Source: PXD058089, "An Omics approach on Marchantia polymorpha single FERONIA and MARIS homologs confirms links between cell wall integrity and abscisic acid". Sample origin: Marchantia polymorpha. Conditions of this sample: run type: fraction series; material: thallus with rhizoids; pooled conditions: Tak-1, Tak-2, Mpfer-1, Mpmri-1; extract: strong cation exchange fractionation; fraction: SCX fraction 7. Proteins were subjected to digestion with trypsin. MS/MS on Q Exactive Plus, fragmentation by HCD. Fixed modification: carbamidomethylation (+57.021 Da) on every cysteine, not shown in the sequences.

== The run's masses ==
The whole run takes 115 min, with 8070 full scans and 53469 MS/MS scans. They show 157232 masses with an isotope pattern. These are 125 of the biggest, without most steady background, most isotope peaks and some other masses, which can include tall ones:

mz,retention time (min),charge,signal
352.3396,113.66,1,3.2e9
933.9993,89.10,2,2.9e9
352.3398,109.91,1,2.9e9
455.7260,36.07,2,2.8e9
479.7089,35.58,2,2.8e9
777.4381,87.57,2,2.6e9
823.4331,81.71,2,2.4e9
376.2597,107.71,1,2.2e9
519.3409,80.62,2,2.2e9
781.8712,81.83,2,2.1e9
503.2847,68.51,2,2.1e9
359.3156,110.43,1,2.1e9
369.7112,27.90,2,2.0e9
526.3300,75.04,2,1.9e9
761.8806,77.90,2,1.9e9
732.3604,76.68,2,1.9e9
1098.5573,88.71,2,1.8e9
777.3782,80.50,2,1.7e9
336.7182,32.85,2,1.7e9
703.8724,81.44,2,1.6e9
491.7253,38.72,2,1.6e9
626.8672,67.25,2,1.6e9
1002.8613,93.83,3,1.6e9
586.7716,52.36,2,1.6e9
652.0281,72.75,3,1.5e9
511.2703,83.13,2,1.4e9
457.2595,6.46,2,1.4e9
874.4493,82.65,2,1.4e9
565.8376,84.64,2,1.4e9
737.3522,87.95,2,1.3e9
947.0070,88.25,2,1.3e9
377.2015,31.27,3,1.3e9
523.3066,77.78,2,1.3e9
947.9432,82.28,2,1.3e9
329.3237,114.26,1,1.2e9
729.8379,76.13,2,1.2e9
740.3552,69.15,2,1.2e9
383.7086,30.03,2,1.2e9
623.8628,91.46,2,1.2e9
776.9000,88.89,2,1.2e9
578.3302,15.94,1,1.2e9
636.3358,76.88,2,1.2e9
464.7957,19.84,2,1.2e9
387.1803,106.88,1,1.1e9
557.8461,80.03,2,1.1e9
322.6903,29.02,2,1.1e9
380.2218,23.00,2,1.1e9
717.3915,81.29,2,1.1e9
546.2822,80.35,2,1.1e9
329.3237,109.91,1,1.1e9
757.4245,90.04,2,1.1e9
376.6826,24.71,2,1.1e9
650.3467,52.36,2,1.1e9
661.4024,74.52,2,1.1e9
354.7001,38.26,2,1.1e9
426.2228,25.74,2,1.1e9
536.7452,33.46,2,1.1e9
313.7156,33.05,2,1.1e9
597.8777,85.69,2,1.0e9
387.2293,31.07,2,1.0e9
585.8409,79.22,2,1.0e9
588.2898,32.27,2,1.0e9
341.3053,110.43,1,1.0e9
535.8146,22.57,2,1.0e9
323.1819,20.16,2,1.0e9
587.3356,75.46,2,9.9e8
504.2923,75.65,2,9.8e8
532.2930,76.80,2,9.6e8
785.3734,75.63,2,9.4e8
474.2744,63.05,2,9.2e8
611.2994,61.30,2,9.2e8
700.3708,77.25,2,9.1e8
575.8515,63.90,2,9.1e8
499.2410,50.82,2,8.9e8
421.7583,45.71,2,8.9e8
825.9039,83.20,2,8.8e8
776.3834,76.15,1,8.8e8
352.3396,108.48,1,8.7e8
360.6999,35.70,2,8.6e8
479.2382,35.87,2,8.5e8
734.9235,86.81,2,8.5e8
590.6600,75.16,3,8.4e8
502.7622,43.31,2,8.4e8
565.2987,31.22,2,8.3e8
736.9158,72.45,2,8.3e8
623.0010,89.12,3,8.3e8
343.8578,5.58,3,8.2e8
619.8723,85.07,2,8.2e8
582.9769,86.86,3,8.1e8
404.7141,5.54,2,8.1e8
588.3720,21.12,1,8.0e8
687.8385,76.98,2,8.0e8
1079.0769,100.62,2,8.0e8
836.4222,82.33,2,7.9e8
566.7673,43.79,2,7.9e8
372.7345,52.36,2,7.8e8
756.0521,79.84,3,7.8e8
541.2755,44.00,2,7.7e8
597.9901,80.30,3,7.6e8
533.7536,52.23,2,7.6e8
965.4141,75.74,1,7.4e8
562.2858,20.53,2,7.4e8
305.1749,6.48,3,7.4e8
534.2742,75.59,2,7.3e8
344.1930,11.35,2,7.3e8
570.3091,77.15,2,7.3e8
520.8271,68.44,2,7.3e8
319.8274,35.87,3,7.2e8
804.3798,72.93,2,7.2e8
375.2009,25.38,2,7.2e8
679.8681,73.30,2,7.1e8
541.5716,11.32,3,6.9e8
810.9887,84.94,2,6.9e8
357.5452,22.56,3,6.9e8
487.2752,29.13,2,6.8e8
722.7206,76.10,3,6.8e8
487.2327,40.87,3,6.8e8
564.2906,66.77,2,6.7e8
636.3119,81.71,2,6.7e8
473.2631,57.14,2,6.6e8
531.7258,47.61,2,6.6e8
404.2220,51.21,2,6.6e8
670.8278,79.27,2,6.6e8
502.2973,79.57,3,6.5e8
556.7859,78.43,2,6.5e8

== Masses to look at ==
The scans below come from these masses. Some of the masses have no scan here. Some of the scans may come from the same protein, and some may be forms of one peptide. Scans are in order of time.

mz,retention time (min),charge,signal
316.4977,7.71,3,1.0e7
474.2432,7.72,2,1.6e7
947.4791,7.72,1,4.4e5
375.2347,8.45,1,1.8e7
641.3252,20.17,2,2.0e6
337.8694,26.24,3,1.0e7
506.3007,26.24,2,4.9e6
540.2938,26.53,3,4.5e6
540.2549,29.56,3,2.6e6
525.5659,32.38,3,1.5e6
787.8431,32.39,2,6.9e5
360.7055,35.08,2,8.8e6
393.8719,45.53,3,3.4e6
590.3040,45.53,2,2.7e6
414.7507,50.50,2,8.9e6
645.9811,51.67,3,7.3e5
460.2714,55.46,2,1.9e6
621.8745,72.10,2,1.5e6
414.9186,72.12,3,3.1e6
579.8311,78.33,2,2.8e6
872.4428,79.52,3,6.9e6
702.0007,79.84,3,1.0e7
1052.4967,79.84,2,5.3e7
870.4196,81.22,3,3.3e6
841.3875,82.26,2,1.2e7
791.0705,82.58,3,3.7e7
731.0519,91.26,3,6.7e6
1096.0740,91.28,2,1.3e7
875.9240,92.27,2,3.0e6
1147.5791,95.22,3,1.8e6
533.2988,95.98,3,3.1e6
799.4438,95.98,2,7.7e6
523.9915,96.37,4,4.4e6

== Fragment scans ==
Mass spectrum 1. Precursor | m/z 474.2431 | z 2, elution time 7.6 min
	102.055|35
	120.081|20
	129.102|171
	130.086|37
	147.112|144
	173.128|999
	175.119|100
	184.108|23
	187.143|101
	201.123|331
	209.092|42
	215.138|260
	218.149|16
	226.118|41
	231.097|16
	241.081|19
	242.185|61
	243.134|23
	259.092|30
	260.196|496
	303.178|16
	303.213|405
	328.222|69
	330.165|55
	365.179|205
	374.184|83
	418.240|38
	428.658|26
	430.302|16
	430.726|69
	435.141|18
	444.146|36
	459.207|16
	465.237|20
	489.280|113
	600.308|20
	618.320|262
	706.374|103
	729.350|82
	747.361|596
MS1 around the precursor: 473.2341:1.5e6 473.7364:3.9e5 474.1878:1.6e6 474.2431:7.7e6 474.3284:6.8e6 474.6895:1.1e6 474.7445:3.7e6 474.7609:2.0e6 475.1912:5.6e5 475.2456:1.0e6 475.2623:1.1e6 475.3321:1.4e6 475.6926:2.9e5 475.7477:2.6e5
Peak annotations: {"175.12": "y1 +R", "303.21": "y2 +K", "418.24": "y3 +D", "489.28": "y4 +A", "618.32": "y5 +E", "747.36": "y6 +E", "374.18": "y6 2+", "430.73": "y7 2+ +L", "201.12": "b2 +SL", "330.17": "b3 +E", "459.21": "b4 +E", "600.31": "y5-H2O", "729.35": "y6-H2O", "365.18": "y6-H2O 2+", "173.13": "a2", "465.24": "parent-H2O 2+", "215.14": "int. LE-CO", "231.10": "int. EE-CO", "241.08": "int. EE-H2O", "243.13": "int. LE", "259.09": "int. EE", "102.06": "immonium E"}
Leading candidate: SLEEADKR (99%)
From: Uncharacterized protein (AXG93_3911s1130, A0A176W470)

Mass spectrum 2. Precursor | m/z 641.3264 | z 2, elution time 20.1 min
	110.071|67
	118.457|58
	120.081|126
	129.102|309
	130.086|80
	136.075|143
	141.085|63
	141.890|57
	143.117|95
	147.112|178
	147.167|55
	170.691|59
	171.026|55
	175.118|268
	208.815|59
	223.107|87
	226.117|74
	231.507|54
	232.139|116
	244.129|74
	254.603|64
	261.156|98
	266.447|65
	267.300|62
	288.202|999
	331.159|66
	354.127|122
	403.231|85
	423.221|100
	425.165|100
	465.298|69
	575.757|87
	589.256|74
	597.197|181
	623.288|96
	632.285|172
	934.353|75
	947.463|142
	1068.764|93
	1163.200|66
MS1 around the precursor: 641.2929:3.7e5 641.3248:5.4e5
Peak annotations: none
Leading candidate: unidentified

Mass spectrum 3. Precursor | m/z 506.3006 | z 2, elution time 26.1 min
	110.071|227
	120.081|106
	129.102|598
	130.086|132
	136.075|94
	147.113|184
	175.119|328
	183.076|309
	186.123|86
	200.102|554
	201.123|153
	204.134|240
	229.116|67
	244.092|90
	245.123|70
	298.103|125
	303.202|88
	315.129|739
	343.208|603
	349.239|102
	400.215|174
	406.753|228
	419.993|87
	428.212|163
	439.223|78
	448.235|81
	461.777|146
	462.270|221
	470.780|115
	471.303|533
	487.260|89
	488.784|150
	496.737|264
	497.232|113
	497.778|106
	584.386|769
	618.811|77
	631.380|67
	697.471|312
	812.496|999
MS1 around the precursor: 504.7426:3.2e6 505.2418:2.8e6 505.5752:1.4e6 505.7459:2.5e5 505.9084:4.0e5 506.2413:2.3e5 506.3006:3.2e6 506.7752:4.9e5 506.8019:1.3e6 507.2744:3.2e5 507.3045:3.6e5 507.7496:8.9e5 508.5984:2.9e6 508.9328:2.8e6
Peak annotations: {"175.12": "y1 +R", "343.21": "y3 +PA", "471.30": "y4 +K", "584.39": "y5 +L", "697.47": "y6 +I", "349.24": "y6 2+", "812.50": "y7 +D", "406.75": "y7 2+", "470.78": "y8 2+ +Q", "200.10": "b2 +AQ", "315.13": "b3 +D", "428.21": "b4 +I", "461.78": "y8-H2O 2+", "462.27": "y8-NH3 2+", "183.08": "b2-NH3", "298.10": "b3-NH3", "400.22": "a4", "201.12": "int. DI-CO", "229.12": "int. DI", "244.09": "int. QD"}
Leading candidate: AQDILKPAR (99%)
From: Methyltransferase type 11 domain-containing protein (MARPO_0015s0204, A0A2R6XH35)

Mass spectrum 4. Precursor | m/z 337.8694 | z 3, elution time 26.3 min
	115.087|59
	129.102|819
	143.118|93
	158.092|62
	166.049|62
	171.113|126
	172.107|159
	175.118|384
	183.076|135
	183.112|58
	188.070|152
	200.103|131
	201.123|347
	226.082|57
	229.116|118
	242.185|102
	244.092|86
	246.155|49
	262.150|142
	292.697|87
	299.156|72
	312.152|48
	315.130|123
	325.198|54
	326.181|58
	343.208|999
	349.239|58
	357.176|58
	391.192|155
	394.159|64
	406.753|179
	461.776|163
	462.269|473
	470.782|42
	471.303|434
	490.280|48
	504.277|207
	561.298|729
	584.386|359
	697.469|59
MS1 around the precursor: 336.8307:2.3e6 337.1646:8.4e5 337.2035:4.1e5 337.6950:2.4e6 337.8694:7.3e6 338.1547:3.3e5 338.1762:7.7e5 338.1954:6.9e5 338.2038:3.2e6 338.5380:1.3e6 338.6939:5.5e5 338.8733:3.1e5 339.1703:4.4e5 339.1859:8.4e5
Same neutral mass as scan 3, in a different charge state and at about the same time. Shared peaks include scan 3's y1, y3, y4, y5, y6, y6 2+, y7 2+ and y8 2+.
Peak annotations: {"175.12": "y1 +R", "246.16": "y2 +A", "343.21": "y3 +P", "172.11": "y3 2+", "471.30": "y4 +K", "584.39": "y5 +L", "292.70": "y5 2+", "697.47": "y6 +I", "349.24": "y6 2+", "406.75": "y7 2+ +D", "470.78": "y8 2+ +Q", "200.10": "b2 +AQ", "315.13": "b3 +D", "158.09": "y1-NH3", "325.20": "y3-H2O", "326.18": "y3-NH3", "461.78": "y8-H2O 2+", "462.27": "y8-NH3 2+", "183.08": "b2-NH3", "201.12": "int. DI-CO", "229.12": "int. DI", "242.19": "int. LK", "244.09": "int. QD", "357.18": "int. QDI"}
Leading candidate: AQDILKPAR (99%)
From: Methyltransferase type 11 domain-containing protein (MARPO_0015s0204, A0A2R6XH35)

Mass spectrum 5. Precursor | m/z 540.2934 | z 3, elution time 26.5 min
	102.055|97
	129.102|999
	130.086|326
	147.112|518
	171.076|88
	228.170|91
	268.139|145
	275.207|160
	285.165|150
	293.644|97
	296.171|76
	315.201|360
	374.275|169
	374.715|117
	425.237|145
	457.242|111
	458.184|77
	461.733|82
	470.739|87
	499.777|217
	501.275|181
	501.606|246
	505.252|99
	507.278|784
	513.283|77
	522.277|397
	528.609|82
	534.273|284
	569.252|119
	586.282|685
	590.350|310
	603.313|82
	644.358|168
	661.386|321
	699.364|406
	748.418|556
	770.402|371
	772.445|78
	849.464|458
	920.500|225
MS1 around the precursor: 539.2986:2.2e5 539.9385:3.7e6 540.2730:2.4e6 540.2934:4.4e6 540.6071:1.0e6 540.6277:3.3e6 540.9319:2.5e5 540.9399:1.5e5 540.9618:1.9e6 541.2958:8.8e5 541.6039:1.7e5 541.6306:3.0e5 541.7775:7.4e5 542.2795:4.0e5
Peak annotations: {"147.11": "y1 +K", "275.21": "y2 +K", "374.28": "y3 +V", "590.35": "y5 +SE", "661.39": "y6 +A", "748.42": "y7 +S", "374.72": "y7 2+", "849.46": "y8 +T", "425.24": "y8 2+", "920.50": "y9 +A", "457.24": "b4", "586.28": "b5 +E", "293.64": "b5 2+", "699.36": "b6 +L", "770.40": "b7 +A", "129.10": "y1-H2O", "130.09": "y1-NH3", "644.36": "y6-NH3", "569.25": "b5-NH3", "470.74": "b9-H2O 2+", "228.17": "int. VK", "458.18": "int. AEQE", "102.06": "immonium E"}
Leading candidate: KAEQELATSASEVKK (99%)
From: Uncharacterized protein (AXG93_3911s1130, A0A176W470)

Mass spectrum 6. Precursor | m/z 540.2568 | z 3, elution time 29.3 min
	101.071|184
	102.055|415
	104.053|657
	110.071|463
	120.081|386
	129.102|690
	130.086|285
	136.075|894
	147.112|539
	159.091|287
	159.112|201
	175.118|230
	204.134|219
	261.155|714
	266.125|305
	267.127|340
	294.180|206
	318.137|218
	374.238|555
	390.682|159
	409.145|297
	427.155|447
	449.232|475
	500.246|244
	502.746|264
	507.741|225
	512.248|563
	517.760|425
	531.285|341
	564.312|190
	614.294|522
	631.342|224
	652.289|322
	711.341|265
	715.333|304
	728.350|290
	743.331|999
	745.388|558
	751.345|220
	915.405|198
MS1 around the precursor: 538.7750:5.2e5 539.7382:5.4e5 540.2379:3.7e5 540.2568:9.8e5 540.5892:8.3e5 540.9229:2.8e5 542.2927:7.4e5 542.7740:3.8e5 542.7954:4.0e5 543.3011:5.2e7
Peak annotations: {"147.11": "y1 +K", "204.13": "y2 +G", "261.16": "y3 +G", "374.24": "y4 +I", "631.34": "y6 +QE", "745.39": "y7 +N", "500.25": "b4", "614.29": "b5 +N", "743.33": "b6 +E", "129.10": "y1-H2O", "130.09": "y1-NH3", "728.35": "y7-NH3", "751.35": "y13-H2O 2+", "120.08": "b2-NH3 2+", "715.33": "a6", "101.07": "immonium Q", "102.06": "immonium E", "104.05": "immonium M"}
Leading candidate: VREDNEMNQEIGGK (99%)
From: Patatin (Mp_4g20660, A0AAF6BC18)

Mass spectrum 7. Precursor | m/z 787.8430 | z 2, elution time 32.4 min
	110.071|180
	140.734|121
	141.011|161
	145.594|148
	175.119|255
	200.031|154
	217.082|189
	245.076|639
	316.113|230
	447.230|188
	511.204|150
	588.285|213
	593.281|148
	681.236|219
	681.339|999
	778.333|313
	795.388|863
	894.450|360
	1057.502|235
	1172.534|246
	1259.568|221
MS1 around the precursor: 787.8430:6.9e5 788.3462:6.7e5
Peak annotations: {"175.12": "y1 +R", "447.23": "y4 +NSA", "681.34": "y6 +PH", "795.39": "y7 +N", "894.45": "y8 +V", "1057.50": "y9 +Y", "1172.53": "y10 +D", "1259.57": "y11 +S", "245.08": "b2 +DE", "316.11": "b3 +A", "681.24": "b6 +SDY", "217.08": "a2", "110.07": "immonium H"}
Leading candidate: DEASDYVNPHNSAR (99%)
From: SCP domain-containing protein (AXG93_406s1220, A0A176VBE3)

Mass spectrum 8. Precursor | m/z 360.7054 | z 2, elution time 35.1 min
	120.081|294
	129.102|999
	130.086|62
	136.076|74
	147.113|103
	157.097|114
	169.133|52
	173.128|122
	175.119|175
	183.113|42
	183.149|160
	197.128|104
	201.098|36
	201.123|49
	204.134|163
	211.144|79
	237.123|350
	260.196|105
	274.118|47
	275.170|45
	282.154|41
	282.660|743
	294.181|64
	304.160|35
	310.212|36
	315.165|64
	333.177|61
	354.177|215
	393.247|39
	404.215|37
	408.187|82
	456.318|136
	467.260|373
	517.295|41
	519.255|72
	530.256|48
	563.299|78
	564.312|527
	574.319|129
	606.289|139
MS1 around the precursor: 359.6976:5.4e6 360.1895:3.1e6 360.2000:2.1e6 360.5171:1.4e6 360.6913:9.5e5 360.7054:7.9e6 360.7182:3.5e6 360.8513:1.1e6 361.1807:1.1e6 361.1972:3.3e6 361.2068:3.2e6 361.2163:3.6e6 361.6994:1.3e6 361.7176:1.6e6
Peak annotations: none
Leading candidate: unidentified

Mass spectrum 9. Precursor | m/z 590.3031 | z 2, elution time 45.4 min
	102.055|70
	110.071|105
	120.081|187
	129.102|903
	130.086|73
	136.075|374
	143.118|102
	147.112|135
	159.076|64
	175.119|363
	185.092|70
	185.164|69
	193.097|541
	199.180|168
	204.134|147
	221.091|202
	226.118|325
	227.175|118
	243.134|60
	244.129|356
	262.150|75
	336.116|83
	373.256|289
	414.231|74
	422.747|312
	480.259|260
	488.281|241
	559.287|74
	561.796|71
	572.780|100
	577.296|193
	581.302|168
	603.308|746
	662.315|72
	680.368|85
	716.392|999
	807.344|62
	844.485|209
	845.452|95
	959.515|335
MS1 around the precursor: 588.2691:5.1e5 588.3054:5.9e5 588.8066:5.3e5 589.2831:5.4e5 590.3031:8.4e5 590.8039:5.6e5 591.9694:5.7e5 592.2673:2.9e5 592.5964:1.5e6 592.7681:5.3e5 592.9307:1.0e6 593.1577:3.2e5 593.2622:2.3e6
Peak annotations: {"175.12": "y1 +R", "373.26": "y3 +VV", "488.28": "y4 +D", "603.31": "y5 +D", "716.39": "y6 +I", "844.49": "y7 +K", "422.75": "y7 2+", "959.52": "y8 +D", "480.26": "y8 2+", "561.80": "y9 2+ +Y", "221.09": "b2 +GY", "336.12": "b3 +D", "577.30": "b5 +KI", "807.34": "b7 +DD", "414.23": "y7-NH3 2+", "559.29": "b5-H2O", "193.10": "a2", "581.30": "parent-H2O 2+", "244.13": "int. DK", "136.08": "immonium Y"}
Leading candidate: GYDKIDDVVR (99%)
From: Dirigent protein (AXG93_2175s1440, A0A176W7G0)

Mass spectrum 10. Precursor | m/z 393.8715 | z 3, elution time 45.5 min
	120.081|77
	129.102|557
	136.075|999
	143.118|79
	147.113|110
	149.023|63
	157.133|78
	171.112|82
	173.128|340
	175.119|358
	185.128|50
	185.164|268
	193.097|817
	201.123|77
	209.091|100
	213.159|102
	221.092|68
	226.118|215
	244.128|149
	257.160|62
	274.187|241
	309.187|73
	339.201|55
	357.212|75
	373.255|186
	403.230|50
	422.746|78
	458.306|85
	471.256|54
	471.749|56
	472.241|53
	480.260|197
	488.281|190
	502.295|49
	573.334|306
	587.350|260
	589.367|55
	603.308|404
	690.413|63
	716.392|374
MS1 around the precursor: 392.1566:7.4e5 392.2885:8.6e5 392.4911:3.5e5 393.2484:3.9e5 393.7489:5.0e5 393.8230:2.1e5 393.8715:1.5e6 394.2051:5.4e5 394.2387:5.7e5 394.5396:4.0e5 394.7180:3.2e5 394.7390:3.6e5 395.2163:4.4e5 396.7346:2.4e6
The same neutral mass as scan 9, at another charge and at about the same time. Recurring here: scan 9's b2, y1, y3, y4, y5, y6, y7 2+ and y8 2+.
Peak annotations: {"175.12": "y1 +R", "274.19": "y2 +V", "373.26": "y3 +V", "488.28": "y4 +D", "603.31": "y5 +D", "716.39": "y6 +I", "422.75": "y7 2+ +K", "480.26": "y8 2+ +D", "221.09": "b2 +GY", "257.16": "y2-NH3", "471.26": "y4-NH3", "471.75": "y8-NH3 2+", "193.10": "a2", "244.13": "int. DK", "357.21": "int. DKI", "472.24": "int. DKID", "136.08": "immonium Y"}
Leading candidate: GYDKIDDVVR (99%)
From: Dirigent protein (AXG93_2175s1440, A0A176W7G0)

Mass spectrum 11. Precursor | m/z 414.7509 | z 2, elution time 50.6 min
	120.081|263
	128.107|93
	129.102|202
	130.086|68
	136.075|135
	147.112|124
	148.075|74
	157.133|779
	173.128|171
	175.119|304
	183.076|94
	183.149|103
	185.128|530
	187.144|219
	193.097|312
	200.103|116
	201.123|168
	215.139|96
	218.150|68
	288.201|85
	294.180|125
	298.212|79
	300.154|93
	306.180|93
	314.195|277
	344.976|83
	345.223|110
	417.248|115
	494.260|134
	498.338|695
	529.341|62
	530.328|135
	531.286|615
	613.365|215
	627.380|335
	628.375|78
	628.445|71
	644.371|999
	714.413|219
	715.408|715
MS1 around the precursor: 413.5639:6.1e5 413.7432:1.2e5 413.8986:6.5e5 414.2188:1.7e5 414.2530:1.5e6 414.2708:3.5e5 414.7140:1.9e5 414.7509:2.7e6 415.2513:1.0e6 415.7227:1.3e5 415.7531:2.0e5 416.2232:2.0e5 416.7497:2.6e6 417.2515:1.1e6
Peak annotations: {"175.12": "y1 +R", "345.22": "y3 +VA", "531.29": "y5 +DA", "644.37": "y6 +L", "715.41": "y7 +A", "185.13": "b2 +LA", "298.21": "b3 +L", "157.13": "a2", "300.15": "int. ALD"}
Leading candidate: LALDAVAR (75%)
From: Pentacotripeptide-repeat region of PRORP domain-containing protein (AXG93_1712s1160, A0A176VYQ5), if the peptide is right

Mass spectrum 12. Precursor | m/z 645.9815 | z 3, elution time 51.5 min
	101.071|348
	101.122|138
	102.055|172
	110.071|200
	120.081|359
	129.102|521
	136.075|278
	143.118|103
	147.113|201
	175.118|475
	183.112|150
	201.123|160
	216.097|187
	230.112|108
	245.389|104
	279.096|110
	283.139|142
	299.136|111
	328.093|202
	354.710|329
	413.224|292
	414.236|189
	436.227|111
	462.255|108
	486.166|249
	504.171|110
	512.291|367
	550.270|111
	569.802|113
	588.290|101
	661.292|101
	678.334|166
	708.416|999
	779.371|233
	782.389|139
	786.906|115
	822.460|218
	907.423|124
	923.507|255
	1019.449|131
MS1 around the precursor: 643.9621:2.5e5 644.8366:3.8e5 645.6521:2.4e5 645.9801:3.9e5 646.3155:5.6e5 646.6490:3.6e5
Peak annotations: {"175.12": "y1 +R", "413.22": "y3 +TH", "512.29": "y4 +V", "708.42": "y6 +PV", "354.71": "y6 2+", "822.46": "y7 +N", "923.51": "y8 +T", "462.26": "y8 2+", "569.80": "y10 2+ +SQ", "786.91": "y14 2+", "504.17": "b5-H2O", "102.06": "a1", "183.11": "int. LS-H2O", "201.12": "int. LS", "216.10": "int. SQ", "230.11": "int. QT", "101.07": "immonium Q", "110.07": "immonium H", "136.08": "immonium Y"}
Leading candidate: ESM[Oxidation]GTYLSQTNPVVTHR (98%)
From: Acyl-coenzyme A oxidase (Mp_1g10380, A0AAF6ANM4)

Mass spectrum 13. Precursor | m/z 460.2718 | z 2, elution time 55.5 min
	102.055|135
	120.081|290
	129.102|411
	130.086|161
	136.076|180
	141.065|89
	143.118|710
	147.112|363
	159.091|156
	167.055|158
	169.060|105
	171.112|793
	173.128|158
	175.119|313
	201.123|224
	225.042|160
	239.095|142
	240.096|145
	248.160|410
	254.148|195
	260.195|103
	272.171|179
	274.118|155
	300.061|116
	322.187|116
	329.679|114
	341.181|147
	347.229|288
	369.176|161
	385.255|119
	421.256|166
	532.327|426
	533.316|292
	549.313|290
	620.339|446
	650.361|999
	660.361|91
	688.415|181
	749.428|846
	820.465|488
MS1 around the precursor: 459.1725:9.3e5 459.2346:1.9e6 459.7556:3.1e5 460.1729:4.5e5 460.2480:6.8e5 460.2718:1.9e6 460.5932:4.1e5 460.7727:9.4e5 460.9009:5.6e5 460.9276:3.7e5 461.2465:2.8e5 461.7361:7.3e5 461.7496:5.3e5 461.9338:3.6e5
Peak annotations: {"175.12": "y1 +R", "322.19": "y2 +F", "421.26": "y3 +V", "549.31": "y4 +Q", "650.36": "y5 +T", "749.43": "y6 +V", "820.47": "y7 +A", "171.11": "b2 +VA", "143.12": "a2", "173.13": "int. VT-CO", "201.12": "int. VT", "120.08": "immonium F"}
Leading candidate: VAVTQVFR (99%)
From: Patatin (Mp_4g20660, A0AAF6BC18)

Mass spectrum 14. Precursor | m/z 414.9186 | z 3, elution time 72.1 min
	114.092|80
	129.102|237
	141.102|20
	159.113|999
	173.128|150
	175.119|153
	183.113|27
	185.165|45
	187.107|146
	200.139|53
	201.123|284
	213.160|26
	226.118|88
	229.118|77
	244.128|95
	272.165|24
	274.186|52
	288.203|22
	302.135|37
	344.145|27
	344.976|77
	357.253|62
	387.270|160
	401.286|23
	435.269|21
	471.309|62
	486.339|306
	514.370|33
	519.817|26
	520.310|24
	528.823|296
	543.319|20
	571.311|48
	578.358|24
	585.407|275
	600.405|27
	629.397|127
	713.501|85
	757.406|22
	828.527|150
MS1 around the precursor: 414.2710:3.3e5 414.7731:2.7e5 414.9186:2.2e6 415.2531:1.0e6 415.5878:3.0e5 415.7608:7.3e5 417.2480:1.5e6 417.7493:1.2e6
Peak annotations: {"175.12": "y1 +R", "274.19": "y2 +V", "387.27": "y3 +L", "486.34": "y4 +V", "585.41": "y5 +V", "713.50": "y6 +K", "357.25": "y6 2+", "828.53": "y7 +D", "471.31": "y8 2+ +L", "528.82": "y9 2+ +D", "578.36": "y10 2+ +V", "187.11": "b2 +SV", "302.14": "b3 +D", "757.41": "b7", "519.82": "y9-H2O 2+", "520.31": "y9-NH3 2+", "159.11": "a2", "185.17": "int. VL-CO", "201.12": "int. DL-CO", "213.16": "int. VL", "229.12": "int. DL", "244.13": "int. DK", "344.15": "int. DLD"}
Leading candidate: SVDLDKVVLVR (99%)
From: Methyltransferase type 11 domain-containing protein (MARPO_0015s0204, A0A2R6XH35)

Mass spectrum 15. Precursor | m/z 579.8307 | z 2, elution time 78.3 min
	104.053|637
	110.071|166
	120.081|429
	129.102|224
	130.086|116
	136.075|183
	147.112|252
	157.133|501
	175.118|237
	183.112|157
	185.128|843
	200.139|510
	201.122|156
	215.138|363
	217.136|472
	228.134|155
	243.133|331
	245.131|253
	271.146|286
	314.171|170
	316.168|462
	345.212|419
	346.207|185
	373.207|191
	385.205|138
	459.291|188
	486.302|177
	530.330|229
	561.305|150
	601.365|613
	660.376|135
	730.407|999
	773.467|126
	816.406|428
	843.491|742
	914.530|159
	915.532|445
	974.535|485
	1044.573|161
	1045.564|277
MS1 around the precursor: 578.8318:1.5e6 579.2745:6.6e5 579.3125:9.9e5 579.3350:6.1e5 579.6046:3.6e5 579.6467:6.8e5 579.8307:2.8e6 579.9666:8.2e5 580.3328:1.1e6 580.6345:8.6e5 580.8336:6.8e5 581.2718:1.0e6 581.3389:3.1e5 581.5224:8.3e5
Peak annotations: {"147.11": "y1 +K", "346.21": "y3 +QA", "459.29": "y4 +L", "530.33": "y5 +A", "601.37": "y6 +A", "730.41": "y7 +E", "843.49": "y8 +L", "974.54": "y9 +M", "1045.56": "y10 +A", "185.13": "b2 +LA", "316.17": "b3 +M", "129.10": "y1-H2O", "130.09": "y1-NH3", "200.14": "y2-H2O", "201.12": "y2-NH3", "157.13": "a2", "215.14": "int. LE-CO", "217.14": "int. ML-CO", "243.13": "int. LE", "245.13": "int. ML", "314.17": "int. LEA", "385.21": "int. LEAA", "104.05": "immonium M"}
Leading candidate: LAMLEAALQAK (99%)
From: Uncharacterized protein (AXG93_3911s1130, A0A176W470)

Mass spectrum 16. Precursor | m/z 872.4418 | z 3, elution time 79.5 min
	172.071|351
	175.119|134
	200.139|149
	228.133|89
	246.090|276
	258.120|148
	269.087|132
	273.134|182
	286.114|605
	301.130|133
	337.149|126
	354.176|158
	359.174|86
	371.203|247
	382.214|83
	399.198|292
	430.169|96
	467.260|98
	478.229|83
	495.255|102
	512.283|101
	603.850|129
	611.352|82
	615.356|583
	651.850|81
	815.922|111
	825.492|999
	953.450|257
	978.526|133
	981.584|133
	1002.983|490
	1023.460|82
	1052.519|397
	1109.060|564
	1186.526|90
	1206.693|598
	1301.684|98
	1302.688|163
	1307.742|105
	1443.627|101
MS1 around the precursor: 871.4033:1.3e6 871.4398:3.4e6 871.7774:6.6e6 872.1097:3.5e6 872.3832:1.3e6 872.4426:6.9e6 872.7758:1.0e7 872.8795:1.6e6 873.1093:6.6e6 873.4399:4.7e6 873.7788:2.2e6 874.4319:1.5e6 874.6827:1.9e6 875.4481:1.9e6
Peak annotations: {"175.12": "y1 +R", "615.36": "y5", "825.49": "y7 +PI", "981.58": "y9 +GV", "1206.69": "y11 +PQ", "603.85": "y11 2+", "1307.74": "y12 +T", "815.92": "y14 2+ +CY", "953.45": "y16 2+ +CD", "1002.98": "y17 2+ +V", "1052.52": "y18 2+ +V", "1109.06": "y19 2+ +L", "172.07": "b2 +GN", "286.11": "b3 +N", "399.20": "b4 +I", "512.28": "b5 +L", "611.35": "b6 +V", "269.09": "b3-NH3", "495.26": "b5-NH3", "258.12": "a3", "371.20": "a4", "200.14": "int. NI-CO", "228.13": "int. NI", "359.17": "int. VVC"}
Leading candidate: GNNILVVCDCYTPQGVPIPTNKR (99%)
From: glutamine synthetase (MARPO_0085s0097, A0A2R6WJ73)

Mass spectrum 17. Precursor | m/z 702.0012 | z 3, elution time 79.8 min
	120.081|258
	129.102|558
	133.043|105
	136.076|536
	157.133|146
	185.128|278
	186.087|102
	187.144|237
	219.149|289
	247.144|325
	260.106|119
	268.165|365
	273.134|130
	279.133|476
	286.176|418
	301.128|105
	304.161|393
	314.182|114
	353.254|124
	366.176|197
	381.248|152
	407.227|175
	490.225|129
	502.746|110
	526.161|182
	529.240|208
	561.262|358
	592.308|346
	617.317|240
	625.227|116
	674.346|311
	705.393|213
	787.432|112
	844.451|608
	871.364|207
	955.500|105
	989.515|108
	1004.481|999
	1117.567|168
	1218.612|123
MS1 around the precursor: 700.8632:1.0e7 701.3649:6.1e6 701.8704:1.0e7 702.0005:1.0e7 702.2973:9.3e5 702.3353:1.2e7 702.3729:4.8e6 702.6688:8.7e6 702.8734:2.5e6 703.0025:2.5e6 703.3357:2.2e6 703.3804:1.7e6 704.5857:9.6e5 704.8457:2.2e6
Peak annotations: {"279.13": "y2 +PY", "407.23": "y3 +K", "592.31": "y5 +GQ", "705.39": "y6 +I", "617.32": "y11 2+", "247.14": "b2 +FV", "871.36": "b7", "219.15": "a2", "314.18": "int. GQK", "366.18": "int. PPGN", "526.16": "int. CSYD", "529.24": "int. PPGNY", "120.08": "immonium F", "133.04": "immonium C(cam)", "136.08": "immonium Y"}
Leading candidate: FVVCSYDPPGNYIGQKPY (90%)
From: SCP domain-containing protein (AXG93_406s1220, A0A176VBE3)
Looks chimeric with: LATICGLIAADER/2 at m/z 701.87, with b2 185.13, b3 286.18, y2 304.16, y4 490.23, y5 561.26, y6 674.35, y7 787.43, y8 844.45, y9 1004.48, y10 1117.57, y11 1218.61

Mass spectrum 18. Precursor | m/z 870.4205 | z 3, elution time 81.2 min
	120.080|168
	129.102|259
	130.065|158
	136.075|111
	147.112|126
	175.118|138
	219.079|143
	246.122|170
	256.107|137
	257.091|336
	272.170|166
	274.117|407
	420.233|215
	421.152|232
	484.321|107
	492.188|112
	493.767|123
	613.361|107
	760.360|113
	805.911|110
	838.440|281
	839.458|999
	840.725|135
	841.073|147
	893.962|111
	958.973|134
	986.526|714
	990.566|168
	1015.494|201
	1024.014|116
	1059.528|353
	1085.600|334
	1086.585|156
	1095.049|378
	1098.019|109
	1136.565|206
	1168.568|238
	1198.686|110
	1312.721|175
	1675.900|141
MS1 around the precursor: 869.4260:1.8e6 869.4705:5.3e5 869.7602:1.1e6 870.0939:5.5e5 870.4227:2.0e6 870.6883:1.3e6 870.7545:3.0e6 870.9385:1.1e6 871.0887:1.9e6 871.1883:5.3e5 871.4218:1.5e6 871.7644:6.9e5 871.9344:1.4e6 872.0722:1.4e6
Peak annotations: {"175.12": "y1 +R", "272.17": "y2 +P", "484.32": "y4 +VL", "613.36": "y5 +E", "839.46": "y7 +PE", "420.23": "y7 2+", "986.53": "y8 +F", "493.77": "y8 2+", "1085.60": "y9 +V", "1198.69": "y10 +L", "1312.72": "y11 +N", "838.44": "y14 2+ +PHE", "1024.01": "y17 2+ +QDQ", "1059.53": "y18 2+ +A", "1095.05": "y19 2+ +A", "1168.57": "y20 2+ +M[Oxidation]", "274.12": "b2 +AW[Oxidation]", "421.15": "b3 +M[Oxidation]", "492.19": "b4 +A", "893.96": "y15-NH3 2+", "1015.49": "y17-NH3 2+", "1136.57": "y20-CH4SO 2+", "256.11": "b2-H2O", "246.12": "a2", "219.08": "int. M[Oxidation]A", "120.08": "immonium F"}
Leading candidate: AW[Oxidation]M[Oxidation]AAQDQPHENLVFPEEVLPR (75%)
From: Photosystem II D2 protein (psbD, P06404), if the peptide is right

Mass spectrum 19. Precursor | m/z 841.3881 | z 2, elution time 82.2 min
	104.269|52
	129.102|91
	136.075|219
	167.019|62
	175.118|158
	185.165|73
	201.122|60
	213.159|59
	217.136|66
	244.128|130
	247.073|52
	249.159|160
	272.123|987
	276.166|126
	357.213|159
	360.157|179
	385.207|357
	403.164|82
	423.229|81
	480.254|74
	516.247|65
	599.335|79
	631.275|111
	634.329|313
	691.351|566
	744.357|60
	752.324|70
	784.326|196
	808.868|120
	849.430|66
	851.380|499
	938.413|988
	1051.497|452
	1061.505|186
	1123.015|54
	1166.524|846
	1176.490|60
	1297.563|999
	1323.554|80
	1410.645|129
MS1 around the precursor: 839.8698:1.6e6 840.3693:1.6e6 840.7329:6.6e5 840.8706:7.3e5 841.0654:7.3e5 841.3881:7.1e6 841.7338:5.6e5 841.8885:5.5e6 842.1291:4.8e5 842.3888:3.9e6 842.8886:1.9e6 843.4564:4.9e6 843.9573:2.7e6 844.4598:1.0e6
Peak annotations: {"175.12": "y1 +R", "276.17": "y2 +T", "480.25": "y4 +GF", "634.33": "y6 +PG", "691.35": "y7 +G", "851.38": "y8 +C", "938.41": "y9 +S", "1051.50": "y10 +L", "1166.52": "y11 +D", "1297.56": "y12 +M", "1410.65": "y13 +I", "272.12": "b3 +GDV", "385.21": "b4 +I", "516.25": "b5 +M", "631.28": "b6 +D", "744.36": "b7 +L", "244.13": "a3", "357.21": "a4", "185.17": "int. VI-CO", "201.12": "int. LS", "213.16": "int. VI", "247.07": "int. MD", "360.16": "int. IMD"}
Leading candidate: GDVIMDLSCGPGGFTR (99%)
From: Methyltransferase type 11 domain-containing protein (MARPO_0015s0204, A0A2R6XH35)

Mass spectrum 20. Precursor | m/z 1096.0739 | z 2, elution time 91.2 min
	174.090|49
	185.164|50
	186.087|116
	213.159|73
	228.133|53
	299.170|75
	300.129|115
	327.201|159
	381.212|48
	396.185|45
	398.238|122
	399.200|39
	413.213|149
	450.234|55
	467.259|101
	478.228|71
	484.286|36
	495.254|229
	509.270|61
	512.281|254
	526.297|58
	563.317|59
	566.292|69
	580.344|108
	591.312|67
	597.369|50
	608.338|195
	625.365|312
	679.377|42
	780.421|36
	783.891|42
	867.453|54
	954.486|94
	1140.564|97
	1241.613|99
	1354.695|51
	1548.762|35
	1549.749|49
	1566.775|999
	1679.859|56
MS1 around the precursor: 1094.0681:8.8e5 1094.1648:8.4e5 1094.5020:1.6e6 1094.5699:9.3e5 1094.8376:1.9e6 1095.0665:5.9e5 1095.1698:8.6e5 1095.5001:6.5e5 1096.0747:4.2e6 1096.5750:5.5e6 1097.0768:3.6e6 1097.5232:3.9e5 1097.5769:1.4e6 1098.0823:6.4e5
Peak annotations: {"381.21": "y3 +YAK", "495.25": "y4 +N", "566.29": "y5 +A", "679.38": "y6 +L", "780.42": "y7 +T", "867.45": "y8 +S", "954.49": "y9 +S", "1140.56": "y10 +W", "1241.61": "y11 +T", "1354.70": "y12 +L", "1566.78": "y14 +PD", "783.89": "y14 2+", "1679.86": "y15 +I", "213.16": "b2 +VL", "327.20": "b3 +N", "398.24": "b4 +A", "512.28": "b5 +N", "625.37": "b6 +I", "478.23": "y4-NH3", "1548.76": "y14-H2O", "1549.75": "y14-NH3", "608.34": "b6-NH3", "185.16": "a2", "484.29": "a5", "597.37": "a6", "186.09": "int. NA", "228.13": "int. LN", "299.17": "int. LNA", "300.13": "int. NAN", "413.21": "int. LNAN"}
Leading candidate: VLNANIPDLTWSSTLANYAK (99%)
From: SCP domain-containing protein (AXG93_406s1220, A0A176VBE3)

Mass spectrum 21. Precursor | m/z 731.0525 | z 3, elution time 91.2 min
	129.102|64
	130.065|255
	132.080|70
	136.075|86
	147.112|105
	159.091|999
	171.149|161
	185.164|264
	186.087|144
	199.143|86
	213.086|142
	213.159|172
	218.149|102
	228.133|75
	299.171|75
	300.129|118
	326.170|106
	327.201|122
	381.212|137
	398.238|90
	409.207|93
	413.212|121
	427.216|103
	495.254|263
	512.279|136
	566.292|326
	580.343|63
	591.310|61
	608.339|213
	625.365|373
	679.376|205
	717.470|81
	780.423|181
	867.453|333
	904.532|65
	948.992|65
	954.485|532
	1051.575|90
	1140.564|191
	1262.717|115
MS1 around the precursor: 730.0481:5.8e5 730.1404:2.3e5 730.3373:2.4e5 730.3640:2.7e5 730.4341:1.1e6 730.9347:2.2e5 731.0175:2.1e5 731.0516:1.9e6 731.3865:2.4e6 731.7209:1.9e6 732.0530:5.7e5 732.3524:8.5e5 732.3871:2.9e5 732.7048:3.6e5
Same neutral mass as scan 20, in a different charge state and at about the same time. Shared peaks include scan 20's y3, y4, y5, y6, y7, y8, y9 and y10.
Peak annotations: {"147.11": "y1 +K", "218.15": "y2 +A", "381.21": "y3 +Y", "495.25": "y4 +N", "566.29": "y5 +A", "679.38": "y6 +L", "780.42": "y7 +T", "867.45": "y8 +S", "954.49": "y9 +S", "1140.56": "y10 +W", "213.16": "b2 +VL", "327.20": "b3 +N", "398.24": "b4 +A", "512.28": "b5 +N", "625.37": "b6 +I", "1051.58": "b10", "129.10": "y1-H2O", "608.34": "b6-NH3", "185.16": "a2", "186.09": "int. NA", "213.09": "int. PD", "228.13": "int. LN", "299.17": "int. LNA", "300.13": "int. NAN", "326.17": "int. IPD", "413.21": "int. LNAN", "427.22": "int. PDLT", "136.08": "immonium Y", "159.09": "immonium W"}
Leading candidate: VLNANIPDLTWSSTLANYAK (99%)
From: SCP domain-containing protein (AXG93_406s1220, A0A176VBE3)

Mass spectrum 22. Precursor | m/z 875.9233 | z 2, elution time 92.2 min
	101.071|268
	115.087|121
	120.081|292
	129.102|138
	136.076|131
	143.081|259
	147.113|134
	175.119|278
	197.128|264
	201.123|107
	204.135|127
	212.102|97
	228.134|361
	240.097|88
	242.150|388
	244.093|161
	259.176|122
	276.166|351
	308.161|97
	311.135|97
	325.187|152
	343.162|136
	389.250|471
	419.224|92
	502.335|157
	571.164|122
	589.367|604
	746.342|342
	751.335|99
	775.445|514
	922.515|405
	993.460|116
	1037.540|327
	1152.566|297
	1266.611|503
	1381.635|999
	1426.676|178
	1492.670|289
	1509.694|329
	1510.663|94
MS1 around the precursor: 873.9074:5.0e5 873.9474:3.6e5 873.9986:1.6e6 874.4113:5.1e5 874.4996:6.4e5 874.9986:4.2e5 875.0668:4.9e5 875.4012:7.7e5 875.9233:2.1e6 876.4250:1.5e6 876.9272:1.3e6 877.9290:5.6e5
Peak annotations: {"175.12": "y1 +R", "276.17": "y2 +T", "389.25": "y3 +L", "502.34": "y4 +L", "589.37": "y5 +S", "775.45": "y6 +W", "922.52": "y7 +F", "1037.54": "y8 +D", "1152.57": "y9 +D", "1266.61": "y10 +N", "1381.64": "y11 +D", "1509.69": "y12 +Q", "143.08": "b2 +AA", "242.15": "b3 +V", "1492.67": "y12-NH3", "746.34": "y12-H2O 2+", "115.09": "a2", "201.12": "int. SL", "228.13": "int. VQ", "244.09": "int. QD", "343.16": "int. VQD", "101.07": "immonium Q", "120.08": "immonium F"}
Leading candidate: AAVQDNDDFWSLLTR (99%)
From: CBS domain-containing protein (AXG93_2782s1040, A0A176WQX6)

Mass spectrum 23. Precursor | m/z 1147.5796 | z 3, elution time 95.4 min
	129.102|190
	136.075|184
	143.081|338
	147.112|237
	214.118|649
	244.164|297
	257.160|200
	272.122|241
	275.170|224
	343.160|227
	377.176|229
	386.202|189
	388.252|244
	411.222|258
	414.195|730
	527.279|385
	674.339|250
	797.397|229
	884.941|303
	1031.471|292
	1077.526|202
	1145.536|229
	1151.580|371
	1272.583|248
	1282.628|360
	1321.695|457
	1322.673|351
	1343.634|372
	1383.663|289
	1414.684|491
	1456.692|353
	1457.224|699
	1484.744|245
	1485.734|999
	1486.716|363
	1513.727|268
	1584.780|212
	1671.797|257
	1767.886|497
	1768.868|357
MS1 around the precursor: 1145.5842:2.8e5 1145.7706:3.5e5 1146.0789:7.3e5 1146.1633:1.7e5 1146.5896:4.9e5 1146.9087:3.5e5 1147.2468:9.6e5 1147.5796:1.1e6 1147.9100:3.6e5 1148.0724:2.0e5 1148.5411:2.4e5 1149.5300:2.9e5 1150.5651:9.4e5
Peak annotations: {"147.11": "y1 +K", "275.17": "y2 +Q", "388.25": "y3 +L", "1151.58": "y9", "1321.70": "y11 +GI", "1484.74": "y12 +Y", "1767.89": "y14 +PW", "1077.53": "y17 2+ +KEE", "1282.63": "y21 2+", "1456.69": "y24 2+ +FSN", "143.08": "b2 +AA", "214.12": "b3 +A", "414.20": "b5 +AE", "527.28": "b6 +I", "674.34": "b7 +F", "1671.80": "b16", "1768.87": "b17 +P", "884.94": "b17 2+", "129.10": "y1-H2O", "257.16": "y2-H2O", "386.20": "a5", "272.12": "int. AAE", "343.16": "int. AAAE", "411.22": "int. PDVV", "136.08": "immonium Y"}
Leading candidate: AAAAEIFSNPDVVKEEPWYGIEQEYTLLQK via the M+2 peak (95%)
From: glutamine synthetase (MARPO_0085s0097, A0A2R6WJ73)

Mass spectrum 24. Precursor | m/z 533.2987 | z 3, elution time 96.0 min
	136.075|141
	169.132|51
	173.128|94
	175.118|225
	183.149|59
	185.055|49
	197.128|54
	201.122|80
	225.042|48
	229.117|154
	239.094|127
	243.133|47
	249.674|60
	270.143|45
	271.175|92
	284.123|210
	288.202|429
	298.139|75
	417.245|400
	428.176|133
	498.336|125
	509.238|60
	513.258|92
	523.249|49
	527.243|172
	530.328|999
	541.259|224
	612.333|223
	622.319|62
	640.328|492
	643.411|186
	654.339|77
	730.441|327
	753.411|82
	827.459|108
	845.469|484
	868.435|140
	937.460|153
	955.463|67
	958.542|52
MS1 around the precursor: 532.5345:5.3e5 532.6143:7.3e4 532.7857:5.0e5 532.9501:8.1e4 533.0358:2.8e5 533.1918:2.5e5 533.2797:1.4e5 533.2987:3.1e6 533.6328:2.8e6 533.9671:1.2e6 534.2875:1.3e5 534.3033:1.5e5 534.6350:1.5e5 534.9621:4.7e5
Peak annotations: {"175.12": "y1 +R", "288.20": "y2 +L", "417.25": "y3 +E", "530.33": "y4 +L", "643.41": "y5 +L", "730.44": "y6 +S", "845.47": "y7 +D", "197.13": "b2 +VP", "527.24": "b6", "640.33": "b7 +I", "753.41": "b8 +I", "868.44": "b9 +D", "955.46": "b10 +S", "271.18": "y2-NH3", "827.46": "y7-H2O", "509.24": "b6-H2O", "622.32": "b7-H2O", "937.46": "b10-H2O", "169.13": "a2", "612.33": "a7", "173.13": "int. SL-CO", "201.12": "int. SL", "229.12": "int. ID", "243.13": "int. LE", "284.12": "int. PAD", "428.18": "int. PADSG", "541.26": "int. PADSGI"}
Leading candidate: VPADSGIIDSLLELR (99%)
From: Uncharacterized protein (AXG93_3911s1130, A0A176W470)

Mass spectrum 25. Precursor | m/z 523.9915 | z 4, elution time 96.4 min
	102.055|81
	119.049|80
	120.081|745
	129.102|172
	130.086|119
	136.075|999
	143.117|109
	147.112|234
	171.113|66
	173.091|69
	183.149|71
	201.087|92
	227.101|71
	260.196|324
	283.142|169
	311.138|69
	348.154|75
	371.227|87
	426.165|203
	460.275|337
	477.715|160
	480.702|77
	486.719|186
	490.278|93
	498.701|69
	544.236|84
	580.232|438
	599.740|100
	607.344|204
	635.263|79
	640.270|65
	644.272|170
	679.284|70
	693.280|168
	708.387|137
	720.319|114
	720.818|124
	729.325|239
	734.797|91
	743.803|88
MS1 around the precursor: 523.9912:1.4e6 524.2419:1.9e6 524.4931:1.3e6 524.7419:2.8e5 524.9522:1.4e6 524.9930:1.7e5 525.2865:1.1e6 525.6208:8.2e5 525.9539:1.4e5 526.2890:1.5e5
Peak annotations: none
Leading candidate: none found

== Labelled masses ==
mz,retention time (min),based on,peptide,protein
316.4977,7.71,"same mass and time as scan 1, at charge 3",SLEEADKR,Uncharacterized protein (A0A176W470)
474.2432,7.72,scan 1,SLEEADKR,Uncharacterized protein (A0A176W470)
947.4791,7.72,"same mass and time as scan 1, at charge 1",SLEEADKR,Uncharacterized protein (A0A176W470)
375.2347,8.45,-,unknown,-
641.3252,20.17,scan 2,unknown,-
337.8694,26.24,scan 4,AQDILKPAR,Methyltransferase type 11 domain-containing protein (A0A2R6XH35)
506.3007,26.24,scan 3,AQDILKPAR,Methyltransferase type 11 domain-containing protein (A0A2R6XH35)
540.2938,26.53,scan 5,KAEQELATSASEVKK,Uncharacterized protein (A0A176W470)
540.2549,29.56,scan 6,VREDNEMNQEIGGK,Patatin (A0AAF6BC18)
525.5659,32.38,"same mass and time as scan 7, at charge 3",DEASDYVNPHNSAR,SCP domain-containing protein (A0A176VBE3)
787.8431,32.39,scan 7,DEASDYVNPHNSAR,SCP domain-containing protein (A0A176VBE3)
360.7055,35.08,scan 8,unknown,-
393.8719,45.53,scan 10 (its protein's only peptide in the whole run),GYDKIDDVVR,Dirigent protein (A0A176W7G0) (rests on one peptide)
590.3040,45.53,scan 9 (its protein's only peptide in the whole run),GYDKIDDVVR,Dirigent protein (A0A176W7G0) (rests on one peptide)
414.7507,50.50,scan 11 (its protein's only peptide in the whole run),LALDAVAR (uncertain),"Pentacotripeptide-repeat region of PRORP domain-containing protein (A0A176VYQ5), if the peptide is right (rests on one peptide)"
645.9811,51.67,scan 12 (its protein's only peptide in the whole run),ESM[Oxidation]GTYLSQTNPVVTHR,Acyl-coenzyme A oxidase (A0AAF6ANM4) (rests on one peptide)
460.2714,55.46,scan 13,VAVTQVFR,Patatin (A0AAF6BC18)
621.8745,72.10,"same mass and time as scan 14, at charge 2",SVDLDKVVLVR,Methyltransferase type 11 domain-containing protein (A0A2R6XH35)
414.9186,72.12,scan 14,SVDLDKVVLVR,Methyltransferase type 11 domain-containing protein (A0A2R6XH35)
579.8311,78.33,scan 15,LAMLEAALQAK,Uncharacterized protein (A0A176W470)
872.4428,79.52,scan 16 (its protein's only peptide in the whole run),GNNILVVCDCYTPQGVPIPTNKR,glutamine synthetase (A0A2R6WJ73) (rests on one peptide)
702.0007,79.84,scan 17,FVVCSYDPPGNYIGQKPY,SCP domain-containing protein (A0A176VBE3)
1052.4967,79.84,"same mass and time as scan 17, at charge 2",FVVCSYDPPGNYIGQKPY,SCP domain-containing protein (A0A176VBE3)
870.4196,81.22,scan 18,AW[Oxidation]M[Oxidation]AAQDQPHENLVFPEEVLPR (uncertain),"psbD, if the peptide is right"
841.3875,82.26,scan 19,GDVIMDLSCGPGGFTR,Methyltransferase type 11 domain-containing protein (A0A2R6XH35)
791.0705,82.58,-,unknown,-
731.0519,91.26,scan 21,VLNANIPDLTWSSTLANYAK,SCP domain-containing protein (A0A176VBE3)
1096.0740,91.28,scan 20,VLNANIPDLTWSSTLANYAK,SCP domain-containing protein (A0A176VBE3)
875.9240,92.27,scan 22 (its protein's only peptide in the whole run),AAVQDNDDFWSLLTR,CBS domain-containing protein (A0A176WQX6) (rests on one peptide)
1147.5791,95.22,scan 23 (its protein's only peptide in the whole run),AAAAEIFSNPDVVKEEPWYGIEQEYTLLQK via the M+2 peak,glutamine synthetase (A0A2R6WJ73) (rests on one peptide)
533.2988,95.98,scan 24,VPADSGIIDSLLELR,Uncharacterized protein (A0A176W470)
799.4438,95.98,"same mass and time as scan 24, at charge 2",VPADSGIIDSLLELR,Uncharacterized protein (A0A176W470)
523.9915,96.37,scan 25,unknown,-

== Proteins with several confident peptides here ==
- Scans 1, 5, 15 and 24: 4 peptides of Uncharacterized protein (AXG93_3911s1130, A0A176W470). These scans cover residues 25-35, 40-54, 70-84 and 95-102 of its 109 residues.
- Scans 3, 4, 14 and 19: 3 peptides of Methyltransferase type 11 domain-containing protein (MARPO_0015s0204, A0A2R6XH35). These scans cover residues 170-194 and 227-237 of its 350 residues.
- Scans 6 and 13: 2 peptides of Patatin (Mp_4g20660, A0AAF6BC18). These scans cover residues 160-173 and 330-337 of its 467 residues.
- Scans 7, 17, 20 and 21: 3 peptides of SCP domain-containing protein (AXG93_406s1220, A0A176VBE3). These scans cover residues 63-76, 78-97 and 184-201 of its 201 residues.
- Scans 16 and 23: 2 peptides of glutamine synthetase (MARPO_0085s0097, A0A2R6WJ73). These scans cover residues 85-137 of its 217 residues.